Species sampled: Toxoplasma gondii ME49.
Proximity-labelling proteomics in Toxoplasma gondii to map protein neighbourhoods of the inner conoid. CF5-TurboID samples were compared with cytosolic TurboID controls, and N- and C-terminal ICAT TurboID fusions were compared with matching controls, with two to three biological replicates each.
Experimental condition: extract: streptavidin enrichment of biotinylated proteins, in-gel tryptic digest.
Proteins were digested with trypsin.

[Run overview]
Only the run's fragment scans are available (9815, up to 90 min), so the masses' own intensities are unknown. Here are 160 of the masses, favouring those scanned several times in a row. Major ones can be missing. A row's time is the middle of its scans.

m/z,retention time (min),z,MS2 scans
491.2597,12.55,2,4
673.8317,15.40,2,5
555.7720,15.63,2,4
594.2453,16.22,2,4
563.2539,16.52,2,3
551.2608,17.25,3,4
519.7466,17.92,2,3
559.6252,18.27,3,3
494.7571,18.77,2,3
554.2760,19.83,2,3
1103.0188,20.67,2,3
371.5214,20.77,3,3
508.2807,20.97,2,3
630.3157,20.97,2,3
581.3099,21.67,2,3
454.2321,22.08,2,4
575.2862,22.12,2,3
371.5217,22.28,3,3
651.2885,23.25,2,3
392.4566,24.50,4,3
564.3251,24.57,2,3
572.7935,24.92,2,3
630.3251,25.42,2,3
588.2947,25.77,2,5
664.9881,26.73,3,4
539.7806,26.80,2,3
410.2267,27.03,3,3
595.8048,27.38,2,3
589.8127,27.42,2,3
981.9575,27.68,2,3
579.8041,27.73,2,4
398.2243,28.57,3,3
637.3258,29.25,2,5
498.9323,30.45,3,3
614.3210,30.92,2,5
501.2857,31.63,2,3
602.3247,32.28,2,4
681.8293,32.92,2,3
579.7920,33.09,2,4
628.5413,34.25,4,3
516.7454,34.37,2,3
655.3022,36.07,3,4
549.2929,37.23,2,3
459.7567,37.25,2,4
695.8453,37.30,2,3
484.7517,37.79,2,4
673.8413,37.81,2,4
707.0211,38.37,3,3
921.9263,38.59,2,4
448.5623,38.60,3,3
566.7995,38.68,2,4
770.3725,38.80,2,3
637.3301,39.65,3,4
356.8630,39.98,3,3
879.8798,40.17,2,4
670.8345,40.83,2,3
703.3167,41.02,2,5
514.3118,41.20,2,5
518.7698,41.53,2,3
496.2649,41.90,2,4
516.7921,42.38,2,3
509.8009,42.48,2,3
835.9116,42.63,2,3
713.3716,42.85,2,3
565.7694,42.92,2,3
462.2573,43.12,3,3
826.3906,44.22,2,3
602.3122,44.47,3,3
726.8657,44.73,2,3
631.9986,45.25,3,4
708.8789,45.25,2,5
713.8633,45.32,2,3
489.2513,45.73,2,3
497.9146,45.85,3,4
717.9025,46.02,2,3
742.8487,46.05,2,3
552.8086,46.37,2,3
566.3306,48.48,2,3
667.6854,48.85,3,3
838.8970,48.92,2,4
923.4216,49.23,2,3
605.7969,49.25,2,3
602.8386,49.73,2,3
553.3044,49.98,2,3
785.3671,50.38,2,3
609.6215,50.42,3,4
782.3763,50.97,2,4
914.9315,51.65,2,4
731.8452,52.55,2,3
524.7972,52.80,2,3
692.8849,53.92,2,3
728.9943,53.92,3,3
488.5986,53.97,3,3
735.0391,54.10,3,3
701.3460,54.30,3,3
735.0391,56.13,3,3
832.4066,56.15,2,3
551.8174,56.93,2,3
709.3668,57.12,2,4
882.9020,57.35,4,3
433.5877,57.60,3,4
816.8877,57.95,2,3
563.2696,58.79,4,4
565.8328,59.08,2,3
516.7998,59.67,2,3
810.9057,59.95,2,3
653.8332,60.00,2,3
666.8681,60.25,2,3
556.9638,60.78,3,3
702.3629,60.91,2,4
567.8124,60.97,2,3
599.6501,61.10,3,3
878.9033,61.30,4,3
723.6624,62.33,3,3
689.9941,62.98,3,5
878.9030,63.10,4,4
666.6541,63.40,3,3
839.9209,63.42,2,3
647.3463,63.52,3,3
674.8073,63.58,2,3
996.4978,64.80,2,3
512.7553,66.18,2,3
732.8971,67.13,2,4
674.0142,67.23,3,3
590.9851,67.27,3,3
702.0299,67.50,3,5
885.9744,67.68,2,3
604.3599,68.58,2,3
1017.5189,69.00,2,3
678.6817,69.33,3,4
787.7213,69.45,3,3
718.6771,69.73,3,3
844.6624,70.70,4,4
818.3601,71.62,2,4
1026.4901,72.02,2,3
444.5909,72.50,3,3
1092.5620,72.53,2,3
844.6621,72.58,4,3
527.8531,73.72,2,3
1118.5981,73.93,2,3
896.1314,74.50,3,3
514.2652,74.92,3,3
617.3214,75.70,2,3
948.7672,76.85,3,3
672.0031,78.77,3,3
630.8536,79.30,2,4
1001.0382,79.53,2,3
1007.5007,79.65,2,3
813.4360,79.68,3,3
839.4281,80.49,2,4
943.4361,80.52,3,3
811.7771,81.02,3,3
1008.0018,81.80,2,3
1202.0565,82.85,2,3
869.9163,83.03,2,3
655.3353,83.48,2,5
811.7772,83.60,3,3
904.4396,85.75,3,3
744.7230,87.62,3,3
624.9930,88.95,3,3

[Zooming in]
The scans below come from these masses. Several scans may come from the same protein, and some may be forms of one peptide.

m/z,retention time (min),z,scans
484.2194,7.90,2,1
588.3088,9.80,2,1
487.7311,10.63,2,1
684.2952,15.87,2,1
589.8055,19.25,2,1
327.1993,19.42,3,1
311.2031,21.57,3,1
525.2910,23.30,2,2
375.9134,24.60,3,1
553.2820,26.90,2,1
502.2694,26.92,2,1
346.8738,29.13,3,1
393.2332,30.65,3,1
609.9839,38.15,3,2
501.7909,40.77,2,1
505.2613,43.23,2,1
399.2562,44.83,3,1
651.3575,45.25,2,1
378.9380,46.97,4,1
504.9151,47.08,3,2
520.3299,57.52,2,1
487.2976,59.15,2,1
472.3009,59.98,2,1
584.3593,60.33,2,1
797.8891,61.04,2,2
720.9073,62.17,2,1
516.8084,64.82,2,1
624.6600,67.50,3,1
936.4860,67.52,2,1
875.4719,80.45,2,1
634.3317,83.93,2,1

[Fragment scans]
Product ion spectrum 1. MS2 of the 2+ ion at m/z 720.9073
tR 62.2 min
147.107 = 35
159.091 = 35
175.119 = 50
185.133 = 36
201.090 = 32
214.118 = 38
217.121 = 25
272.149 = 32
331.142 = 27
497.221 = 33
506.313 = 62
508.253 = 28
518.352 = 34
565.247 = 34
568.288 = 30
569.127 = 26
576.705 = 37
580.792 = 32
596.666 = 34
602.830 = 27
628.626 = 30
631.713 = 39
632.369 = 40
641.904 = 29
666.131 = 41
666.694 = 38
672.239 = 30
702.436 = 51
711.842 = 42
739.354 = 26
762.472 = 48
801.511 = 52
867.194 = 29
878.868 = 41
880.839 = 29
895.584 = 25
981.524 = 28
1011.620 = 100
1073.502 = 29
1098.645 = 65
Top candidate: AAAESPIVLAETLR
Confidence: probable, 90%
Other contenders: none
Source protein: HECT-type E3 ubiquitin transferase (TGME49_295710, S8GV37)
Fragment matches:
- 175.119: y1
- 1011.620: y9
- 506.313: y9²⁺
- 1098.645: y10
- 214.118: b3

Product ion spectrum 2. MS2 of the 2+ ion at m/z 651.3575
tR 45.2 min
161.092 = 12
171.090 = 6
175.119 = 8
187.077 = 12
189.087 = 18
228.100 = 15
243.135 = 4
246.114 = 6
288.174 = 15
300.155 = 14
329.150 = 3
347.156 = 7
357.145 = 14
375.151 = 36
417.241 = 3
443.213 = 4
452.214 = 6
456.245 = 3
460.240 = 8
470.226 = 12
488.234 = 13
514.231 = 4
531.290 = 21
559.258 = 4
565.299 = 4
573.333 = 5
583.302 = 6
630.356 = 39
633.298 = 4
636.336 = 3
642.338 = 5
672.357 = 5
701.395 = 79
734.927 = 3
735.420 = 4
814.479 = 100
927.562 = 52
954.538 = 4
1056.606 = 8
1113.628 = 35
Top candidate: STGEILAVNEIR
Confidence: secure, 99%
Other contenders: none
Source protein: 60S ribosomal protein L18a (RPL18A, A0A125YSP5)
Fragment matches:
- 175.119: y1
- 531.290: y4
- 630.356: y5
- 701.395: y6
- 814.479: y7
- 927.562: y8
- 1056.606: y9
- 1113.628: y10
- 189.087: b2
- 375.151: b4
- 488.234: b5
- 672.357: b7
- 228.100: b3-H2O
- 357.145: b4-H2O
- 470.226: b5-H2O
- 161.092: a2
- 347.156: a4
- 460.240: a5
- 243.135: internal EI
- 300.155: internal GEI
- 456.245: internal VNEI

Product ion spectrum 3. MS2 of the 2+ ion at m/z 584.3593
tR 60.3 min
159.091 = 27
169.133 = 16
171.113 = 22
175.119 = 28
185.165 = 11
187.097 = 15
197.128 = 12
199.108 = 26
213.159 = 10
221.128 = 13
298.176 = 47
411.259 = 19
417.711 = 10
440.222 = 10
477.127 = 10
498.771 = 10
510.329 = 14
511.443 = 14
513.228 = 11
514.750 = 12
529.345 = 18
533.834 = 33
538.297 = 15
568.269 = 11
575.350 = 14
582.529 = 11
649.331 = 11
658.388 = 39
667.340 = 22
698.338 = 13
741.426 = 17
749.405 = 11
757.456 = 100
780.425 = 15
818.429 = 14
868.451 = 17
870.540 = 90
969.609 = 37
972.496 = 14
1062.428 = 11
Top candidate: TPVLVEQILR
Confidence: secure, 99%
Other contenders: none
Source protein: HECT-type E3 ubiquitin transferase (TGME49_295710, S8GV37)
Fragment matches:
- 175.119: y1
- 529.345: y4
- 658.388: y5
- 757.456: y6
- 870.540: y7
- 969.609: y8
- 533.834: y9²⁺
- 199.108: b2
- 298.176: b3
- 411.259: b4
- 510.329: b5
- 171.113: a2
- 575.350: precursor-H2O²⁺
- 169.133: internal PV-CO
- 185.165: internal VL-CO
- 197.128: internal PV
- 213.159: internal VL

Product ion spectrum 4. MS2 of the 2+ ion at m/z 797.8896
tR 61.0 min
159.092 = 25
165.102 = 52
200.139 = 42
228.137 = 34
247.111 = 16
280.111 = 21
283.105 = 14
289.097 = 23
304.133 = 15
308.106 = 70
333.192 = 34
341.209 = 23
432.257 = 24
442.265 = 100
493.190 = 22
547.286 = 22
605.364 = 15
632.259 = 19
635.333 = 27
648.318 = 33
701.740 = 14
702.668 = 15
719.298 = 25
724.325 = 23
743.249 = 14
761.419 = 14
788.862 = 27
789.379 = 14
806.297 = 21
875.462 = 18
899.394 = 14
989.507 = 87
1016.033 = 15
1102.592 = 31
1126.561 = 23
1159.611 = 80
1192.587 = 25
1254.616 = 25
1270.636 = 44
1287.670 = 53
Top candidate: FC[Carbamidomethyl]QGINNLTDVWK
Confidence: secure, 99%
Other contenders: none
Source protein: Pre-mRNA processing splicing factor PRP8 (PRP8, A0A125YYU2)
Fragment matches:
- 333.192: y2
- 432.257: y3
- 547.286: y4
- 761.419: y6
- 875.462: y7
- 989.507: y8
- 1102.592: y9
- 1159.611: y10
- 1287.670: y11
- 308.106: b2
- 493.190: b4
- 1270.636: y11-NH3
- 635.333: y11-H2O²⁺
- 280.111: a2
- 789.379: precursor-NH3²⁺
- 289.097: internal C[Carbamidomethyl]Q
- 159.092: Imm-W

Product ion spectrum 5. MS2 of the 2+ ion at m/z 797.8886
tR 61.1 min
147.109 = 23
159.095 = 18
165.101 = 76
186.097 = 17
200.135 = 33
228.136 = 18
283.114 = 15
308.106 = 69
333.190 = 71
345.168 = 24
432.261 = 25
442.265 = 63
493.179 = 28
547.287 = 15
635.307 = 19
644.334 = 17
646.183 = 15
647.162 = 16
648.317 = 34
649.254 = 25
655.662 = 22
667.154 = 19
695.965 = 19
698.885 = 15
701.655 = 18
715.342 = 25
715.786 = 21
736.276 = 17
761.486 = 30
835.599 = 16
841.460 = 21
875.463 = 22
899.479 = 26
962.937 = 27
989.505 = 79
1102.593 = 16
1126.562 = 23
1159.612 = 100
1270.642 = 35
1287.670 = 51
Same precursor as scan 4 and at about the same time. Shared peaks include that scan's y2, y3, y4, y7, y8, y9, y10 and y11.
Top candidate: FC[Carbamidomethyl]QGINNLTDVWK
Confidence: secure, 99%
Other contenders: none
Source protein: Pre-mRNA processing splicing factor PRP8 (PRP8, A0A125YYU2)
Fragment matches:
- 333.190: y2
- 432.261: y3
- 547.287: y4
- 875.463: y7
- 989.505: y8
- 1102.593: y9
- 1159.612: y10
- 1287.670: y11
- 644.334: y11²⁺
- 308.106: b2
- 1270.642: y11-NH3
- 715.342: y12-H2O²⁺
- 228.136: internal IN

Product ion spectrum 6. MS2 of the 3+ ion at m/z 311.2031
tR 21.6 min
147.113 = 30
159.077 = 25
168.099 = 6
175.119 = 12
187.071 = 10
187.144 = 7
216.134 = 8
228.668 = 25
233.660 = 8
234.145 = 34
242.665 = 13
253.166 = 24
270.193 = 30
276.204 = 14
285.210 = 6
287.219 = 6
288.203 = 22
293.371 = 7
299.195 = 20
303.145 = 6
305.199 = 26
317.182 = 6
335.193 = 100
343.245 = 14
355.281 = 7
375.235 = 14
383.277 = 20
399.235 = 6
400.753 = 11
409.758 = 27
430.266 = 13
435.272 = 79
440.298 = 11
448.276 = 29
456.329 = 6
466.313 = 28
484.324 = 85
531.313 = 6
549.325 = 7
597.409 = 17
Top candidate: IRITLTSK
Confidence: secure, 99%
Other contenders: none
Source protein: Ribosomal protein RPS20 (RPS20, A0A125YYM8)
Fragment matches:
- 147.113: y1
- 234.145: y2
- 335.193: y3
- 168.099: y3²⁺
- 448.276: y4
- 549.325: y5
- 409.758: y7²⁺
- 270.193: b2
- 383.277: b3
- 484.324: b4
- 242.665: b4²⁺
- 597.409: b5
- 216.134: y2-H2O
- 317.182: y3-H2O
- 430.266: y4-H2O
- 531.313: y5-H2O
- 400.753: y7-H2O²⁺
- 253.166: b2-NH3
- 466.313: b4-H2O
- 233.660: b4-H2O²⁺
- 355.281: a3
- 456.329: a4
- 305.199: precursor-H2O³⁺

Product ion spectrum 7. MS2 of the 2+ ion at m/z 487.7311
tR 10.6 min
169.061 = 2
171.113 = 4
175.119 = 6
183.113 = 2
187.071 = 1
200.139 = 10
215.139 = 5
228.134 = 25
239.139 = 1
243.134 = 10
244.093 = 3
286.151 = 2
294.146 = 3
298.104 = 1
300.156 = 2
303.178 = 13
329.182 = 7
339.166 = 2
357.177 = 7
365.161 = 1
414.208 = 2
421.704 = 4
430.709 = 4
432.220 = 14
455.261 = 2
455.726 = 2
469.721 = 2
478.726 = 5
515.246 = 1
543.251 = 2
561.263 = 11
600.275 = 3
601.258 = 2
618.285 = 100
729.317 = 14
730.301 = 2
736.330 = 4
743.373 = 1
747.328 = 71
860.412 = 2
Top candidate: GGLEGEEQR
Confidence: secure, 99%
Other contenders: none
Source protein: Ribosomal protein RPS20 (RPS20, A0A125YYM8)
Fragment matches:
- 175.119: y1
- 303.178: y2
- 432.220: y3
- 561.263: y4
- 618.285: y5
- 747.328: y6
- 860.412: y7
- 430.709: y7²⁺
- 228.134: b3
- 357.177: b4
- 286.151: y2-NH3
- 414.208: y3-H2O
- 543.251: y4-H2O
- 600.275: y5-H2O
- 601.258: y5-NH3
- 729.317: y6-H2O
- 730.301: y6-NH3
- 365.161: y6-H2O²⁺
- 421.704: y7-H2O²⁺
- 339.166: b4-H2O
- 200.139: a3
- 329.182: a4
- 478.726: precursor-H2O²⁺
- 169.061: internal EG-H2O
- 171.113: internal GL
- 187.071: internal EG
- 215.139: internal LE-CO
- 243.134: internal LE
- 300.156: internal GLE

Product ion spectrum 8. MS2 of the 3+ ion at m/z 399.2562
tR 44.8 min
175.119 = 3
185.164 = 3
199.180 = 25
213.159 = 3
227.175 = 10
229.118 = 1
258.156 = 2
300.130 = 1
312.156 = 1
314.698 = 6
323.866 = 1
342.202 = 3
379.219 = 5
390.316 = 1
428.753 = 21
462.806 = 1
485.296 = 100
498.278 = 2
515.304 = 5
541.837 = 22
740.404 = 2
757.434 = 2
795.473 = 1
Top candidate: LLLVEIPSRR
Confidence: secure, 99%
Other contenders: none
Source protein: Eukaryotic translation initiation factor 3 subunit B (TGME49_222860, A0A125YS99)
Fragment matches:
- 175.119: y1
- 515.304: y4
- 258.156: y4²⁺
- 314.698: y5²⁺
- 757.434: y6
- 379.219: y6²⁺
- 428.753: y7²⁺
- 485.296: y8²⁺
- 323.866: y8³⁺
- 541.837: y9²⁺
- 227.175: b2
- 498.278: y4-NH3
- 740.404: y6-NH3
- 199.180: a2
- 185.164: internal LV-CO
- 213.159: internal LV
- 229.118: internal VE
- 342.202: internal LVE

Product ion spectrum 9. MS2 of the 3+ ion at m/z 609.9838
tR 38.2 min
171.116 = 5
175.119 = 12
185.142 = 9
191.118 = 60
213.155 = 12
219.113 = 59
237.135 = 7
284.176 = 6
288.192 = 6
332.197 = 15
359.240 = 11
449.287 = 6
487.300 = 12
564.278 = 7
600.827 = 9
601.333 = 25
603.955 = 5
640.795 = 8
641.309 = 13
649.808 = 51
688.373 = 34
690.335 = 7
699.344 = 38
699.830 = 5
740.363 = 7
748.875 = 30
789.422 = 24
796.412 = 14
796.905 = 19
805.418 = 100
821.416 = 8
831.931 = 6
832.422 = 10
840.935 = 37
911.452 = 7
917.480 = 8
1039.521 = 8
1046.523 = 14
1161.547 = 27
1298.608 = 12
Top candidate: FALVVHDEQTSNQALR
Confidence: secure, 99%
Other contenders: none
Source protein: Eukaryotic translation initiation factor 3 subunit B (TGME49_222860, A0A125YS99)
Fragment matches:
- 175.119: y1
- 359.240: y3
- 487.300: y4
- 688.373: y6
- 789.422: y7
- 917.480: y8
- 1046.523: y9
- 1161.547: y10
- 1298.608: y11
- 649.808: y11²⁺
- 699.344: y12²⁺
- 748.875: y13²⁺
- 805.418: y14²⁺
- 840.935: y15²⁺
- 219.113: b2
- 332.197: b3
- 1039.521: b9
- 690.335: y12-H2O²⁺
- 740.363: y13-NH3²⁺
- 796.412: y14-H2O²⁺
- 796.905: y14-NH3²⁺
- 831.931: y15-H2O²⁺
- 832.422: y15-NH3²⁺
- 191.118: a2
- 237.135: internal VH
- 449.287: internal LVVH

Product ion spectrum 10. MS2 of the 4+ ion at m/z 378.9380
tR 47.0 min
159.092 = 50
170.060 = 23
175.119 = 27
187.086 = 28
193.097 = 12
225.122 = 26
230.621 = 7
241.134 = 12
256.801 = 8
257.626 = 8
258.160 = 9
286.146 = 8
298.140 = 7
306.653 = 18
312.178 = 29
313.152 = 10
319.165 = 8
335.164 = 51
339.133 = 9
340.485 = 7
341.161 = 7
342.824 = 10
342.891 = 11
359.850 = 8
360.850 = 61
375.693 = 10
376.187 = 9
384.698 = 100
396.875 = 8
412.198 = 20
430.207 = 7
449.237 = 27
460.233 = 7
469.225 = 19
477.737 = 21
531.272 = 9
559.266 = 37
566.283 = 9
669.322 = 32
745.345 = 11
Top candidate: FPGWAWVGYHHR
Confidence: secure, 99%
Other contenders: none
Source protein: RRM domain-containing protein (TGME49_230160, S8GKG7)
Fragment matches:
- 175.119: y1
- 312.178: y2
- 449.237: y3
- 225.122: y3²⁺
- 306.653: y4²⁺
- 669.322: y5
- 335.164: y5²⁺
- 384.698: y6²⁺
- 256.801: y6³⁺
- 477.737: y7²⁺
- 559.266: b5
- 745.345: b6
- 298.140: y4-NH3²⁺
- 376.187: y6-NH3²⁺
- 469.225: y7-NH3²⁺
- 531.272: a5
- 341.161: internal PGW
- 412.198: internal PGWA
- 159.092: Imm-W

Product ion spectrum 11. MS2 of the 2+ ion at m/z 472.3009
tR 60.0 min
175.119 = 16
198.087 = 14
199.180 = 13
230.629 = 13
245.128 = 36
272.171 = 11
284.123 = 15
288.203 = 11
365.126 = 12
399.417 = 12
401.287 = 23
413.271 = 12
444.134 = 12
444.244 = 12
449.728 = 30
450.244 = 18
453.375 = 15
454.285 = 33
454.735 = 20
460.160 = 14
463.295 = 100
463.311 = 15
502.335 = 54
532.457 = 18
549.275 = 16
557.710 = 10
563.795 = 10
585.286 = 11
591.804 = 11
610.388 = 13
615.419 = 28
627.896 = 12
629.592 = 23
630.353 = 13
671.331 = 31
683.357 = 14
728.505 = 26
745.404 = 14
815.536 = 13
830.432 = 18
Top candidate: QSLLTLLR
Confidence: secure, 99%
Other contenders: none
Source protein: Non-specific serine/threonine protein kinase (TGME49_268370, S8F440)
Fragment matches:
- 175.119: y1
- 288.203: y2
- 401.287: y3
- 502.335: y4
- 615.419: y5
- 728.505: y6
- 815.536: y7
- 198.087: b2-H2O
- 463.295: precursor-H2O²⁺

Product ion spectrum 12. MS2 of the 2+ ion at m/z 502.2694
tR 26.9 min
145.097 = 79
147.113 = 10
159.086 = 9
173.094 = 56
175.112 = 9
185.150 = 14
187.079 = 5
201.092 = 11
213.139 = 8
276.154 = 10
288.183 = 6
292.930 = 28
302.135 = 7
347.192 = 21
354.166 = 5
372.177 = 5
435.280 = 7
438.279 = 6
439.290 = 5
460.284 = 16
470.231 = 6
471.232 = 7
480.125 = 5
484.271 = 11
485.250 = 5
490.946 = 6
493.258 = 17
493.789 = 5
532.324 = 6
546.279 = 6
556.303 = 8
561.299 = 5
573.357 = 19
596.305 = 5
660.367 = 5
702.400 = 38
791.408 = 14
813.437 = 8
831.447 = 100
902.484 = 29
Top candidate: TAEELLAEK
Confidence: secure, 99%
Other contenders: none
Source protein: Pre-mRNA processing splicing factor PRP8 (PRP8, A0A125YYU2)
Fragment matches:
- 147.113: y1
- 276.154: y2
- 347.192: y3
- 460.284: y4
- 573.357: y5
- 702.400: y6
- 831.447: y7
- 902.484: y8
- 173.094: b2
- 302.135: b3
- 813.437: y7-H2O
- 145.097: a2
- 493.258: precursor-H2O²⁺
- 354.166: internal EEL-H2O
- 372.177: internal EEL

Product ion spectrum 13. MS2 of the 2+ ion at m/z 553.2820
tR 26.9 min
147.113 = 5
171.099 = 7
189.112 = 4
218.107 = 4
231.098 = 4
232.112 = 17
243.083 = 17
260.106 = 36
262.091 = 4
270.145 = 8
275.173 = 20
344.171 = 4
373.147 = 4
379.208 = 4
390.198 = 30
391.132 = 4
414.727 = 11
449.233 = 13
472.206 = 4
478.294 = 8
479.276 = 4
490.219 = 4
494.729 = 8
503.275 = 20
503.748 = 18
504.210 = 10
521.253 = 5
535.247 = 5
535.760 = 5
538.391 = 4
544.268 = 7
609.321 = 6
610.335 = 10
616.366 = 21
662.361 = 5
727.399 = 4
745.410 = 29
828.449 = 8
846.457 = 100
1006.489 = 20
Top candidate: VC[Carbamidomethyl]TELIN[Deamidated]GAK
Confidence: secure, 99%
Other contenders: none
Source protein: Ribosomal protein RPS20 (RPS20, A0A125YYM8)
Fragment matches:
- 147.113: y1
- 275.173: y3
- 390.198: y4
- 616.366: y6
- 745.410: y7
- 846.457: y8
- 1006.489: y9
- 503.748: y9²⁺
- 260.106: b2
- 727.399: y7-H2O
- 828.449: y8-H2O
- 414.727: y8-H2O²⁺
- 232.112: a2
- 231.098: internal TE
- 504.210: internal C[Carbamidomethyl]TEL

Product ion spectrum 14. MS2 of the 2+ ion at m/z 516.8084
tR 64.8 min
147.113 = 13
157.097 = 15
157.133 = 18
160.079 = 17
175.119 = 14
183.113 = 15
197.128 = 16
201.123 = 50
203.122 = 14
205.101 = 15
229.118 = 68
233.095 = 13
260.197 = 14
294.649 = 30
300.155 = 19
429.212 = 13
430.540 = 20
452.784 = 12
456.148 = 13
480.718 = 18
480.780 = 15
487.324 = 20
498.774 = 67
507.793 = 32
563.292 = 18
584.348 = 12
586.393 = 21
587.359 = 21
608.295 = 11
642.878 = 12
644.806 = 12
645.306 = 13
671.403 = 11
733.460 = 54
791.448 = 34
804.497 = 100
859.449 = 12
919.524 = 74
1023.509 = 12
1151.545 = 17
Top candidate: LDAFVNLLK
Confidence: secure, 99%
Other contenders: none
Source protein: V-type proton ATPase subunit H (TGME49_208590, A0A125YWH0)
Fragment matches:
- 147.113: y1
- 260.197: y2
- 487.324: y4
- 586.393: y5
- 733.460: y6
- 804.497: y7
- 919.524: y8
- 229.118: b2
- 300.155: b3
- 429.212: b4-H2O
- 201.123: a2

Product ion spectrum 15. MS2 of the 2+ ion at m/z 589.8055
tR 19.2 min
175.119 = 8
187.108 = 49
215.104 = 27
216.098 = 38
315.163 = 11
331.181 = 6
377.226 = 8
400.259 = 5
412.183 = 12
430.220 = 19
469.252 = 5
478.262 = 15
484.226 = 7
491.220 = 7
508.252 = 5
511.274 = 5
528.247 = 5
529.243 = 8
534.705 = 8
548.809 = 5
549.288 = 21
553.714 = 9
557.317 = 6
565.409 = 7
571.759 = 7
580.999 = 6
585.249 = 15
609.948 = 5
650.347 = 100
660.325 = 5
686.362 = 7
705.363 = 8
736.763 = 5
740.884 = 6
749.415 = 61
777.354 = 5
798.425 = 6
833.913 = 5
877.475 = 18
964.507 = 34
Top candidate: DVSQVTATTTR
Confidence: secure, 99%
Other contenders: none
Source protein: Pre-mRNA processing splicing factor PRP8 (PRP8, A0A125YYU2)
Fragment matches:
- 175.119: y1
- 478.262: y4
- 650.347: y6
- 749.415: y7
- 877.475: y8
- 964.507: y9
- 215.104: b2
- 412.183: b4-H2O
- 187.108: a2
- 216.098: internal SQ

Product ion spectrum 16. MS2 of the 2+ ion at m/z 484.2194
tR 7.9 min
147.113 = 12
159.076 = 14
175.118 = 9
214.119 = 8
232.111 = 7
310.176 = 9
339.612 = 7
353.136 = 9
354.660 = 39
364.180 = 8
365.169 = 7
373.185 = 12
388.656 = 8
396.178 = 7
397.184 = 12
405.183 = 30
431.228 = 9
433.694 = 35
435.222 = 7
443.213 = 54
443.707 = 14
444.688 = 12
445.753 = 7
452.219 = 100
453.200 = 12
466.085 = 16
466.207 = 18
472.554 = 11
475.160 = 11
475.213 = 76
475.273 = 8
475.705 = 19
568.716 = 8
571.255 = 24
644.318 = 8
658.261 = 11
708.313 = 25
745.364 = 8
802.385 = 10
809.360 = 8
Top candidate: TGTHNM[Oxidation]YK
Confidence: secure, 99%
Other contenders: none
Source protein: 60S ribosomal protein L18a (RPL18A, A0A125YSP5)
Fragment matches:
- 147.113: y1
- 310.176: y2
- 571.255: y4
- 708.313: y5
- 354.660: y5²⁺
- 809.360: y6
- 405.183: y6²⁺
- 433.694: y7²⁺
- 159.076: b2
- 397.184: b4
- 658.261: b6
- 644.318: y5-CH4SO
- 745.364: y6-CH4SO
- 373.185: y6-CH4SO²⁺
- 396.178: y6-H2O²⁺
- 802.385: y7-CH4SO
- 452.219: precursor-CH4SO²⁺
- 475.213: precursor-H2O²⁺
- 475.705: precursor-NH3²⁺

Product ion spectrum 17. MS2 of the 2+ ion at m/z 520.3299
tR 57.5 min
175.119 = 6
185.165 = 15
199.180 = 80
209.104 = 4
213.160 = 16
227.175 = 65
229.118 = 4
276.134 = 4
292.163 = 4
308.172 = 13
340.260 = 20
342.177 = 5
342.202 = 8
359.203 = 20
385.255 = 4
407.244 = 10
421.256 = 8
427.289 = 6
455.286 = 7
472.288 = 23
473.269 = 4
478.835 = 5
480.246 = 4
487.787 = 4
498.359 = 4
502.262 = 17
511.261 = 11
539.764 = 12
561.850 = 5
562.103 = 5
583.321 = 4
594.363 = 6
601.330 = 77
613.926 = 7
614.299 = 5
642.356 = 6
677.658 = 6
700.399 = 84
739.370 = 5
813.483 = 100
Relative to scan 8, this peptide measures about 156.10 Da lighter. Shared peaks include scan 8's b2 and y1. Moved by the same mass, divided by the ion's charge: that scan's y4 to 359.203 (y3 here), y6 to 601.330 (y5 here), y8²⁺ to 407.244 (y7²⁺ here).
Top candidate: LLLVEIPSR
Confidence: secure, 99%
Other contenders: none
Source protein: Eukaryotic translation initiation factor 3 subunit B (TGME49_222860, A0A125YS99)
Fragment matches:
- 175.119: y1
- 359.203: y3
- 472.288: y4
- 601.330: y5
- 700.399: y6
- 813.483: y7
- 407.244: y7²⁺
- 227.175: b2
- 340.260: b3
- 342.177: y3-NH3
- 583.321: y5-H2O
- 292.163: y5-H2O²⁺
- 199.180: a2
- 185.165: internal LV-CO
- 213.160: internal LV
- 229.118: internal VE
- 342.202: internal LVE
- 455.286: internal LLVE

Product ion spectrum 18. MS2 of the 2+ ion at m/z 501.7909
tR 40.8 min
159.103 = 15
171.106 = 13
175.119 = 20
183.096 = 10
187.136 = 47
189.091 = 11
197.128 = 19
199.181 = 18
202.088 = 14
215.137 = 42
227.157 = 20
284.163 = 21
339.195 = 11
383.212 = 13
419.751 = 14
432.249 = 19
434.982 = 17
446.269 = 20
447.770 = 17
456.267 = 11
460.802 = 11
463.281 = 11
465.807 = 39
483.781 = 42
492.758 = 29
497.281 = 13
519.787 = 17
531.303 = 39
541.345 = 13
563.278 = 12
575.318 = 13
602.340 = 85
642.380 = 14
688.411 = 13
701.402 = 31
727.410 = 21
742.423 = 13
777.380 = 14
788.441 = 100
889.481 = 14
Top candidate: LTSVAVAWR
Confidence: secure, 99%
Other contenders: none
Source protein: Uncharacterized protein (TGME49_200460, S8F3X7)
Fragment matches:
- 175.119: y1
- 531.303: y4
- 602.340: y5
- 701.402: y6
- 788.441: y7
- 889.481: y8
- 215.137: b2
- 642.380: b7
- 197.128: b2-H2O
- 284.163: b3-H2O

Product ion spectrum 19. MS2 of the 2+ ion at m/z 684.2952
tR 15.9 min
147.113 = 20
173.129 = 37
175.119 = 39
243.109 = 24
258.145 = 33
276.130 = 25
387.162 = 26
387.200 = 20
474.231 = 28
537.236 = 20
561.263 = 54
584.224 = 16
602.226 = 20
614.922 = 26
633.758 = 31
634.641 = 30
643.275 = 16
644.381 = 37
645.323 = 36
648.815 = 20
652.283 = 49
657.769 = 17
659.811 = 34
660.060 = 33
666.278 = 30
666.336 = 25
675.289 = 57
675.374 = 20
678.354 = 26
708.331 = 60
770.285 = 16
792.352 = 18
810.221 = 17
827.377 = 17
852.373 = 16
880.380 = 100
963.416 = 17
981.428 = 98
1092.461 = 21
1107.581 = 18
Top candidate: SGNQTGDFSSPDR
Confidence: secure, 99%
Other contenders: none
Source protein: Pyruvate dehydrogenase E1 component subunit alpha (PDHE1A, S8ENF7)
Fragment matches:
- 175.119: y1
- 387.200: y3
- 474.231: y4
- 561.263: y5
- 708.331: y6
- 880.380: y8
- 981.428: y9
- 387.162: b4
- 963.416: y9-H2O
- 1092.461: y10-NH3
- 675.289: precursor-H2O²⁺
- 243.109: internal NQ

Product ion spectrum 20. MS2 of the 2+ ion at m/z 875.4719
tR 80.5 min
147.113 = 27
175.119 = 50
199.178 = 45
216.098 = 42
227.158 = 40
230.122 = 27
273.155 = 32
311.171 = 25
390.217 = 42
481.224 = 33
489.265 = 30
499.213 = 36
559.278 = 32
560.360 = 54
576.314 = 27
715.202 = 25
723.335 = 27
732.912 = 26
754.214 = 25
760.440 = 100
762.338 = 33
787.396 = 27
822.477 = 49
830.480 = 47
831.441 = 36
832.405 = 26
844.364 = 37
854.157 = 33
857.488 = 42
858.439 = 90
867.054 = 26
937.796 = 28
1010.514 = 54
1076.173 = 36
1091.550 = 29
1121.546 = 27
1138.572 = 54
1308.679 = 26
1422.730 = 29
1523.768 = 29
Top candidate: ILTNGLQGMVFSVGWK
Confidence: secure, 99%
Other contenders: none
Source protein: MC family transporter, putative (TGME49_208790, A0A125YYK4)
Fragment matches:
- 147.113: y1
- 390.217: y3
- 576.314: y5
- 1010.514: y9
- 1138.572: y10
- 1308.679: y12
- 1422.730: y13
- 1523.768: y14
- 1121.546: y10-NH3

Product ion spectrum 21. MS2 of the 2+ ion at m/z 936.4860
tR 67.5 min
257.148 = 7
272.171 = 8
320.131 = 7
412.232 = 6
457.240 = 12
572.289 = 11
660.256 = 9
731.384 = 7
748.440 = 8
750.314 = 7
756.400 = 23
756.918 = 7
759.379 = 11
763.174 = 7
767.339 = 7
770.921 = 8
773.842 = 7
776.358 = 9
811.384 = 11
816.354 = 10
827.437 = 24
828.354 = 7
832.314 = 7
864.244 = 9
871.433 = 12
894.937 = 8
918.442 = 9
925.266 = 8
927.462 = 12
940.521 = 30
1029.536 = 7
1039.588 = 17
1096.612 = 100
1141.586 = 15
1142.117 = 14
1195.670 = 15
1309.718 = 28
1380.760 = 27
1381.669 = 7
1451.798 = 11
Top candidate: FGDTAANVGVLAALDANPR
Confidence: secure, 99%
Other contenders: none
Source protein: MC family transporter, putative (TGME49_208790, A0A125YYK4)
Fragment matches:
- 272.171: y2
- 756.400: y7
- 827.437: y8
- 940.521: y9
- 1039.588: y10
- 1096.612: y11
- 1195.670: y12
- 1309.718: y13
- 1380.760: y14
- 1451.798: y15
- 776.358: b8
- 660.256: b7-NH3
- 816.354: b9-NH3

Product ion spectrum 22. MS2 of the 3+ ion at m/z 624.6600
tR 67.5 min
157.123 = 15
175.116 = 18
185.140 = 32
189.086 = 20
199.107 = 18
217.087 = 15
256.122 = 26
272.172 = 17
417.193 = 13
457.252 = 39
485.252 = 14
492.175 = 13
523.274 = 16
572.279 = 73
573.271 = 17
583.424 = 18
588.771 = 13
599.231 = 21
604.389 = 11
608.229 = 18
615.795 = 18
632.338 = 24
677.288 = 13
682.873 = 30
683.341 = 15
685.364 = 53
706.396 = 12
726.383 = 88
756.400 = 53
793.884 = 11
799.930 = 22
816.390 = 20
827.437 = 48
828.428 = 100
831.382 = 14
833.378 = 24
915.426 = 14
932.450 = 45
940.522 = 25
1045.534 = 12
Same neutral mass as scan 21, in a different charge state and at about the same time. Shared peaks include scan 21's y2, y7, y8 and y9.
Top candidate: FGDTAANVGVLAALDANPR
Confidence: secure, 99%
Other contenders: none
Source protein: MC family transporter, putative (TGME49_208790, A0A125YYK4)
Fragment matches:
- 272.172: y2
- 457.252: y4
- 572.279: y5
- 685.364: y6
- 756.400: y7
- 827.437: y8
- 940.522: y9
- 677.288: b7
- 833.378: b9
- 932.450: b10
- 1045.534: b11
- 915.426: b10-NH3

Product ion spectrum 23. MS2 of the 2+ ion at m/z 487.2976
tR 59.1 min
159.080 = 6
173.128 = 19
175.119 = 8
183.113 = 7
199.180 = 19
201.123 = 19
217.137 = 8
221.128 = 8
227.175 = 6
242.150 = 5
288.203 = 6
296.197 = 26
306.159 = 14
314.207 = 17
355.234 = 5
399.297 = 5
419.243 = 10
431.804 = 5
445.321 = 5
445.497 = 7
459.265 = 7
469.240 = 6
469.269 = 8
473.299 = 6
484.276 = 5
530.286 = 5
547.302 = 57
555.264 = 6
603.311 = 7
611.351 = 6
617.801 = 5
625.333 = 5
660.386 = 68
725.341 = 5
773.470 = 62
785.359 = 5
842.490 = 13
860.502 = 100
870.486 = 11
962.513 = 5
Top candidate: ISLIQIMR
Confidence: secure, 99%
Other contenders: none
Source protein: Pre-mRNA processing splicing factor PRP8 (PRP8, A0A125YYU2)
Fragment matches:
- 175.119: y1
- 306.159: y2
- 419.243: y3
- 547.302: y4
- 660.386: y5
- 773.470: y6
- 860.502: y7
- 201.123: b2
- 314.207: b3
- 842.490: y7-H2O
- 183.113: b2-H2O
- 296.197: b3-H2O
- 173.128: a2
- 199.180: internal LI-CO
- 227.175: internal LI
- 242.150: internal IQ
- 355.234: internal LIQ

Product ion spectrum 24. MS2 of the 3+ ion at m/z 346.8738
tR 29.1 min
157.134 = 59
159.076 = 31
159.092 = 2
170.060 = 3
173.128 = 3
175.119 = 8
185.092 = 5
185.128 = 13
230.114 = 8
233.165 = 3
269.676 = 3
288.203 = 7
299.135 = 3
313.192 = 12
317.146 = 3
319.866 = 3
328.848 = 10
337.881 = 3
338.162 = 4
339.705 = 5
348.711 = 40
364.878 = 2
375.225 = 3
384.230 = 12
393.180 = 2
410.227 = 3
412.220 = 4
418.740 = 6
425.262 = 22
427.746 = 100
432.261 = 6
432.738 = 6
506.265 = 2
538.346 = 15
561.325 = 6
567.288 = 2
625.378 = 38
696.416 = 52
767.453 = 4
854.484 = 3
Top candidate: AISAASLHLR
Confidence: secure, 99%
Other contenders: none
Source protein: Pre-mRNA processing splicing factor PRP8 (PRP8, A0A125YYU2)
Fragment matches:
- 175.119: y1
- 288.203: y2
- 425.262: y3
- 538.346: y4
- 269.676: y4²⁺
- 625.378: y5
- 313.192: y5²⁺
- 696.416: y6
- 348.711: y6²⁺
- 767.453: y7
- 384.230: y7²⁺
- 854.484: y8
- 427.746: y8²⁺
- 185.128: b2
- 339.705: y6-H2O²⁺
- 375.225: y7-H2O²⁺
- 418.740: y8-H2O²⁺
- 157.134: a2
- 159.076: internal SA
- 230.114: internal SAA
- 317.146: internal SAAS

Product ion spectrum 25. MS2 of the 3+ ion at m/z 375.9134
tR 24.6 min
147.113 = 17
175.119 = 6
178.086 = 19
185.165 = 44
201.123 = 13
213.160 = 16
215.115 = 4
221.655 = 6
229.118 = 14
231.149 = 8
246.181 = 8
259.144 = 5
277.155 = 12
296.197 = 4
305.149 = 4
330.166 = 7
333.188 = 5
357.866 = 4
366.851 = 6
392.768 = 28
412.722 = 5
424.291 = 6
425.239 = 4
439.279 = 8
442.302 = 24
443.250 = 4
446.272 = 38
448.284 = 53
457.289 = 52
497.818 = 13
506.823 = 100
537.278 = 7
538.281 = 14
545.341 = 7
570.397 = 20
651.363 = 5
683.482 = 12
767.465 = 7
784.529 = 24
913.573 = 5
Top candidate: IVETIKPVVK
Confidence: secure, 99%
Other contenders: none
Source protein: Alveolin domain containing intermediate filament IMC3 (ALV3, A0A125YIN2)
Fragment matches:
- 147.113: y1
- 246.181: y2
- 442.302: y4
- 221.655: y4²⁺
- 570.397: y5
- 683.482: y6
- 784.529: y7
- 392.768: y7²⁺
- 913.573: y8
- 457.289: y8²⁺
- 506.823: y9²⁺
- 213.160: b2
- 443.250: b4
- 424.291: y4-H2O
- 448.284: y8-H2O²⁺
- 497.818: y9-H2O²⁺
- 425.239: b4-H2O
- 185.165: a2
- 201.123: internal VE-CO
- 229.118: internal VE
- 296.197: internal PVV
- 330.166: internal VET

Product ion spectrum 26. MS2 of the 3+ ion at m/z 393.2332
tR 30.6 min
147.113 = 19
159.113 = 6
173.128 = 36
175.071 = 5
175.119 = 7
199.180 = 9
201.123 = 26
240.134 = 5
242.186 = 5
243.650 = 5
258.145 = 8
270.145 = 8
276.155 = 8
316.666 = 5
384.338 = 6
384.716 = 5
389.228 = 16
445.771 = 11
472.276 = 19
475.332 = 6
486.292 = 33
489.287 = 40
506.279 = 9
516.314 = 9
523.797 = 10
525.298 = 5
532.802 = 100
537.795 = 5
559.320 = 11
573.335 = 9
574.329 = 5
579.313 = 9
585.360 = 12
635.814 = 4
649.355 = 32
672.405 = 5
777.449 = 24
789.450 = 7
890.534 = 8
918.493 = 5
Top candidate: LSSLKYPLEK
Confidence: secure, 99%
Other contenders: none
Source protein: Eukaryotic translation initiation factor 3 subunit B (TGME49_222860, A0A125YS99)
Fragment matches:
- 147.113: y1
- 276.155: y2
- 486.292: y4
- 243.650: y4²⁺
- 649.355: y5
- 777.449: y6
- 389.228: y6²⁺
- 890.534: y7
- 445.771: y7²⁺
- 489.287: y8²⁺
- 532.802: y9²⁺
- 201.123: b2
- 789.450: b7
- 258.145: y2-H2O
- 316.666: y5-NH3²⁺
- 523.797: y9-H2O²⁺
- 270.145: b3-H2O
- 173.128: a2
- 175.071: internal SS
- 242.186: internal LK

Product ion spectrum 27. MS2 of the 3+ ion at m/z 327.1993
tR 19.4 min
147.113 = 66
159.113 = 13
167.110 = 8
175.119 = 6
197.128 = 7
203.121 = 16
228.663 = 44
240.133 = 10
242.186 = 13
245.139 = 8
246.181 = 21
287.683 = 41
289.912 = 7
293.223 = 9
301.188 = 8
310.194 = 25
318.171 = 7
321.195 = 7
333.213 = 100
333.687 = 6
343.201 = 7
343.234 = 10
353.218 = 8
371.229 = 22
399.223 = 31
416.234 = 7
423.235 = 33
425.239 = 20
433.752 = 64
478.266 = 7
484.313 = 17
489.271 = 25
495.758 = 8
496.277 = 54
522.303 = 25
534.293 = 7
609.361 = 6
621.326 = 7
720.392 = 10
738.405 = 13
Top candidate: LKELYSVK
Confidence: secure, 99%
Other contenders: none
Source protein: Pre-mRNA processing splicing factor PRP8 (PRP8, A0A125YYU2)
Fragment matches:
- 147.113: y1
- 246.181: y2
- 333.213: y3
- 167.110: y3²⁺
- 496.277: y4
- 609.361: y5
- 738.405: y6
- 433.752: y7²⁺
- 242.186: b2
- 371.229: b3
- 484.313: b4
- 478.266: y4-H2O
- 720.392: y6-H2O
- 425.239: y7-NH3²⁺
- 353.218: b3-H2O
- 343.234: a3
- 321.195: precursor-H2O³⁺
- 534.293: internal KELY

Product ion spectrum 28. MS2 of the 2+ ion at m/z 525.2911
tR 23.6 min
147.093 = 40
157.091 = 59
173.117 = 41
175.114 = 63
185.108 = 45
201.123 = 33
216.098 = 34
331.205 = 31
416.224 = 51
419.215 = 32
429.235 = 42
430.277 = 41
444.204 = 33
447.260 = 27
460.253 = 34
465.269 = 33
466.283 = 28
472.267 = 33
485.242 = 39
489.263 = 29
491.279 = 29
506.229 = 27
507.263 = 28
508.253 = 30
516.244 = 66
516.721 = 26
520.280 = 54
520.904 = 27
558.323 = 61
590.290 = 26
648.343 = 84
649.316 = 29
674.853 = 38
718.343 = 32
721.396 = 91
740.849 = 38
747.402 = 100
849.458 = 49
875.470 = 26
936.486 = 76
Top candidate: ISQYQVVGR
Confidence: secure, 99%
Other contenders: none
Source protein: 60S ribosomal protein L18a (RPL18A, A0A125YSP5)
Fragment matches:
- 331.205: y3
- 430.277: y4
- 721.396: y6
- 849.458: y7
- 936.486: y8
- 201.123: b2
- 875.470: b8

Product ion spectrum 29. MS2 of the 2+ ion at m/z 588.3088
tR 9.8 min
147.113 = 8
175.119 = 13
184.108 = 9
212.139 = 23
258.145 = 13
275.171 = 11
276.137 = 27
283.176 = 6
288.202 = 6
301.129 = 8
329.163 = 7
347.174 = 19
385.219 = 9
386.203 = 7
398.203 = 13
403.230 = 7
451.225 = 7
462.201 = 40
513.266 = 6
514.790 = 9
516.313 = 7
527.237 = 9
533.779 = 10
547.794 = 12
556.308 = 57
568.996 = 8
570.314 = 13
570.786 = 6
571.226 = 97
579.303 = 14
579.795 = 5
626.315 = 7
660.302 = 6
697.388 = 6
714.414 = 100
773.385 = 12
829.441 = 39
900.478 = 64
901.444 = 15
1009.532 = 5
Top candidate: M[Oxidation]KADPTLQQK
Confidence: secure, 99%
Other contenders: none
Source protein: 60S ribosomal protein L18a (RPL18A, A0A125YSP5)
Fragment matches:
- 147.113: y1
- 275.171: y2
- 403.230: y3
- 516.313: y4
- 714.414: y6
- 829.441: y7
- 900.478: y8
- 514.790: y9²⁺
- 276.137: b2
- 347.174: b3
- 462.201: b4
- 660.302: b6
- 773.385: b7
- 901.444: b8
- 451.225: b8²⁺
- 258.145: y2-NH3
- 385.219: y3-H2O
- 386.203: y3-NH3
- 697.388: y6-NH3
- 212.139: b2-CH4SO
- 283.176: b3-CH4SO
- 329.163: b3-H2O
- 398.203: b4-CH4SO
- 556.308: precursor-CH4SO²⁺
- 579.303: precursor-H2O²⁺
- 579.795: precursor-NH3²⁺

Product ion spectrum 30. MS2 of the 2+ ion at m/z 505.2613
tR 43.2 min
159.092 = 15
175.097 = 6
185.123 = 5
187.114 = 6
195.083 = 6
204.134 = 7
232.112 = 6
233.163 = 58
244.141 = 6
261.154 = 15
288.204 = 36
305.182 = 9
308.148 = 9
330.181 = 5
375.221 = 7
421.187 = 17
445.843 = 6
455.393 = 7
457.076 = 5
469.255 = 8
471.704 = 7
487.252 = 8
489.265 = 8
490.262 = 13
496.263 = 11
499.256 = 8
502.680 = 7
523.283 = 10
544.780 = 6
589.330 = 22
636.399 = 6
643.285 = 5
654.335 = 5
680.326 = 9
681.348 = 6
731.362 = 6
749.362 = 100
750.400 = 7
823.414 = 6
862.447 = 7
Top candidate: FIC[Carbamidomethyl]VSDLR
Confidence: secure, 99%
Other contenders: none
Source protein: Pre-mRNA processing splicing factor PRP8 (PRP8, A0A125YYU2)
Fragment matches:
- 288.204: y2
- 490.262: y4
- 589.330: y5
- 749.362: y6
- 862.447: y7
- 421.187: b3
- 233.163: a2

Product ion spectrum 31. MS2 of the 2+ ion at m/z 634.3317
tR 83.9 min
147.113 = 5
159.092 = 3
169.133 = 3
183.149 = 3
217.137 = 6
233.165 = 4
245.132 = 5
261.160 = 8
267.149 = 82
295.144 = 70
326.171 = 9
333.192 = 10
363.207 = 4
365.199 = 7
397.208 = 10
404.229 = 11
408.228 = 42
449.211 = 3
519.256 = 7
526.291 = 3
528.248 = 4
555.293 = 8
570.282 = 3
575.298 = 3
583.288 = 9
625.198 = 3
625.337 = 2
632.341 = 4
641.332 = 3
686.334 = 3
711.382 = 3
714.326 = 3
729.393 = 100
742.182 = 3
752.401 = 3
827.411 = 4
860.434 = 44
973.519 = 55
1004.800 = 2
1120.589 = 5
Top candidate: FFLMPIDAWK
Confidence: secure, 99%
Other contenders: none
Source protein: MC family transporter, putative (TGME49_208790, A0A125YYK4)
Fragment matches:
- 147.113: y1
- 333.192: y2
- 404.229: y3
- 519.256: y4
- 632.341: y5
- 729.393: y6
- 365.199: y6²⁺
- 860.434: y7
- 973.519: y8
- 1120.589: y9
- 295.144: b2
- 408.228: b3
- 711.382: y6-H2O
- 267.149: a2
- 217.137: internal LM-CO
- 233.165: internal FL-CO
- 245.132: internal LM
- 261.160: internal FL
- 326.171: internal PID
- 397.208: internal PIDA
- 583.288: internal PIDAW
- 159.092: Imm-W

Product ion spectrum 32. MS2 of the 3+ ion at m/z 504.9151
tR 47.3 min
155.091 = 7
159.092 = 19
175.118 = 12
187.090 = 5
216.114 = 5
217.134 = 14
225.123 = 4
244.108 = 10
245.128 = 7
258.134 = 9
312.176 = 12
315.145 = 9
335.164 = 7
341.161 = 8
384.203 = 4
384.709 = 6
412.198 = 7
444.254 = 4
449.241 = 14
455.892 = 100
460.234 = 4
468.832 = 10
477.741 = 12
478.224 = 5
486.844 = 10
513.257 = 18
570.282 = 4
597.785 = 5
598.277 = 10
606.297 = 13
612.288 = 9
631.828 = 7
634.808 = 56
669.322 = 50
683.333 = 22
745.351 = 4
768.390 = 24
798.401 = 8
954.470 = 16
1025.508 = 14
The same neutral mass as scan 10, at another charge and at about the same time. Recurring here: that scan's b6, y1, y2, y3, y3²⁺, y5, y5²⁺ and y7²⁺.
Top candidate: FPGWAWVGYHHR
Confidence: secure, 99%
Other contenders: none
Source protein: RRM domain-containing protein (TGME49_230160, S8GKG7)
Fragment matches:
- 175.118: y1
- 312.176: y2
- 449.241: y3
- 225.123: y3²⁺
- 669.322: y5
- 335.164: y5²⁺
- 768.390: y6
- 954.470: y7
- 477.741: y7²⁺
- 1025.508: y8
- 513.257: y8²⁺
- 606.297: y9²⁺
- 634.808: y10²⁺
- 683.333: y11²⁺
- 455.892: y11³⁺
- 245.128: b2
- 745.351: b6
- 597.785: y9-NH3²⁺
- 217.134: a2
- 216.114: internal GW-CO
- 244.108: internal GW
- 315.145: internal GWA
- 341.161: internal PGW
- 412.198: internal PGWA
- 598.277: internal PGWAW
- 159.092: Imm-W

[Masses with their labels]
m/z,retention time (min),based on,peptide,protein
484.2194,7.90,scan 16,TGTHNM[Oxidation]YK,RPL18A
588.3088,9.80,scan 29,M[Oxidation]KADPTLQQK,RPL18A
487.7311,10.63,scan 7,GGLEGEEQR,RPS20
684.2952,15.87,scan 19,SGNQTGDFSSPDR,PDHE1A
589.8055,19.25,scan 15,DVSQVTATTTR,PRP8
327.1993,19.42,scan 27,LKELYSVK,PRP8
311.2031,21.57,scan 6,IRITLTSK,RPS20
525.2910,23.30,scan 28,ISQYQVVGR,RPL18A
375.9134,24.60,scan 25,IVETIKPVVK,ALV3
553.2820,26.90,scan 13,VC[Carbamidomethyl]TELIN[Deamidated]GAK,RPS20
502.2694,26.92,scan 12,TAEELLAEK,PRP8
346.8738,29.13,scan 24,AISAASLHLR,PRP8
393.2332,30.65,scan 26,LSSLKYPLEK,Eukaryotic translation initiation factor 3 subunit B (A0A125YS99)
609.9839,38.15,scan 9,FALVVHDEQTSNQALR,Eukaryotic translation initiation factor 3 subunit B (A0A125YS99)
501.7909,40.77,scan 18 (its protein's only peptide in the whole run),LTSVAVAWR,Uncharacterized protein (S8F3X7) (rests on one peptide)
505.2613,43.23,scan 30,FIC[Carbamidomethyl]VSDLR,PRP8
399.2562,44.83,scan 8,LLLVEIPSRR,Eukaryotic translation initiation factor 3 subunit B (A0A125YS99)
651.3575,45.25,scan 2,STGEILAVNEIR,RPL18A
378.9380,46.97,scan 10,FPGWAWVGYHHR,RRM domain-containing protein (S8GKG7)
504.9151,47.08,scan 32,FPGWAWVGYHHR,RRM domain-containing protein (S8GKG7)
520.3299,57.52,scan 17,LLLVEIPSR,Eukaryotic translation initiation factor 3 subunit B (A0A125YS99)
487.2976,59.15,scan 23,ISLIQIMR,PRP8
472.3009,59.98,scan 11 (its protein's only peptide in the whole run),QSLLTLLR,Non-specific serine/threonine protein kinase (S8F440) (rests on one peptide)
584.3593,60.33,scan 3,TPVLVEQILR,HECT-type E3 ubiquitin transferase (S8GV37)
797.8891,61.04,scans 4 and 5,FC[Carbamidomethyl]QGINNLTDVWK,PRP8
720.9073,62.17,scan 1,AAAESPIVLAETLR,HECT-type E3 ubiquitin transferase (S8GV37)
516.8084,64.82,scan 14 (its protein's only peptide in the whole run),LDAFVNLLK,V-type proton ATPase subunit H (A0A125YWH0) (rests on one peptide)
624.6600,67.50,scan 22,FGDTAANVGVLAALDANPR,"MC family transporter, putative (A0A125YYK4)"
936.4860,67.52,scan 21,FGDTAANVGVLAALDANPR,"MC family transporter, putative (A0A125YYK4)"
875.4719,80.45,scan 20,ILTNGLQGMVFSVGWK,"MC family transporter, putative (A0A125YYK4)"
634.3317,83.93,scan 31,FFLMPIDAWK,"MC family transporter, putative (A0A125YYK4)"

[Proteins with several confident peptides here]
- Scans 1 and 3: 2 peptides of HECT-type E3 ubiquitin transferase (TGME49_295710, S8GV37). These scans cover residues 1589-1602 and 3566-3575 of its 8096 residues.
- Scans 2, 16, 28 and 29: 4 peptides of 60S ribosomal protein L18a (RPL18A, A0A125YSP5). These scans cover residues 1-19, 61-72 and 92-99 of its 183 residues.
- Scans 4, 5, 12, 15, 23, 24, 27 and 30: 7 peptides of Pre-mRNA processing splicing factor PRP8 (PRP8, A0A125YYU2). These scans cover residues 224-232, 1048-1055, 1157-1169, 1773-1780, 2237-2247, 2279-2288 and 2316-2323 of its 2538 residues.
- Scans 6, 7 and 13: 3 peptides of Ribosomal protein RPS20 (RPS20, A0A125YYM8). These scans cover residues 122-130, 134-141 and 149-158 of its 233 residues.
- Scans 8, 9, 17 and 26: 4 peptides of Eukaryotic translation initiation factor 3 subunit B (TGME49_222860, A0A125YS99). These scans cover residues 383-392, 416-425 and 504-519 of its 756 residues.
- Scans 20, 21, 22 and 31: 3 peptides of MC family transporter, putative (TGME49_208790, A0A125YYK4). These scans cover residues 109-127, 149-158 and 285-300 of its 310 residues.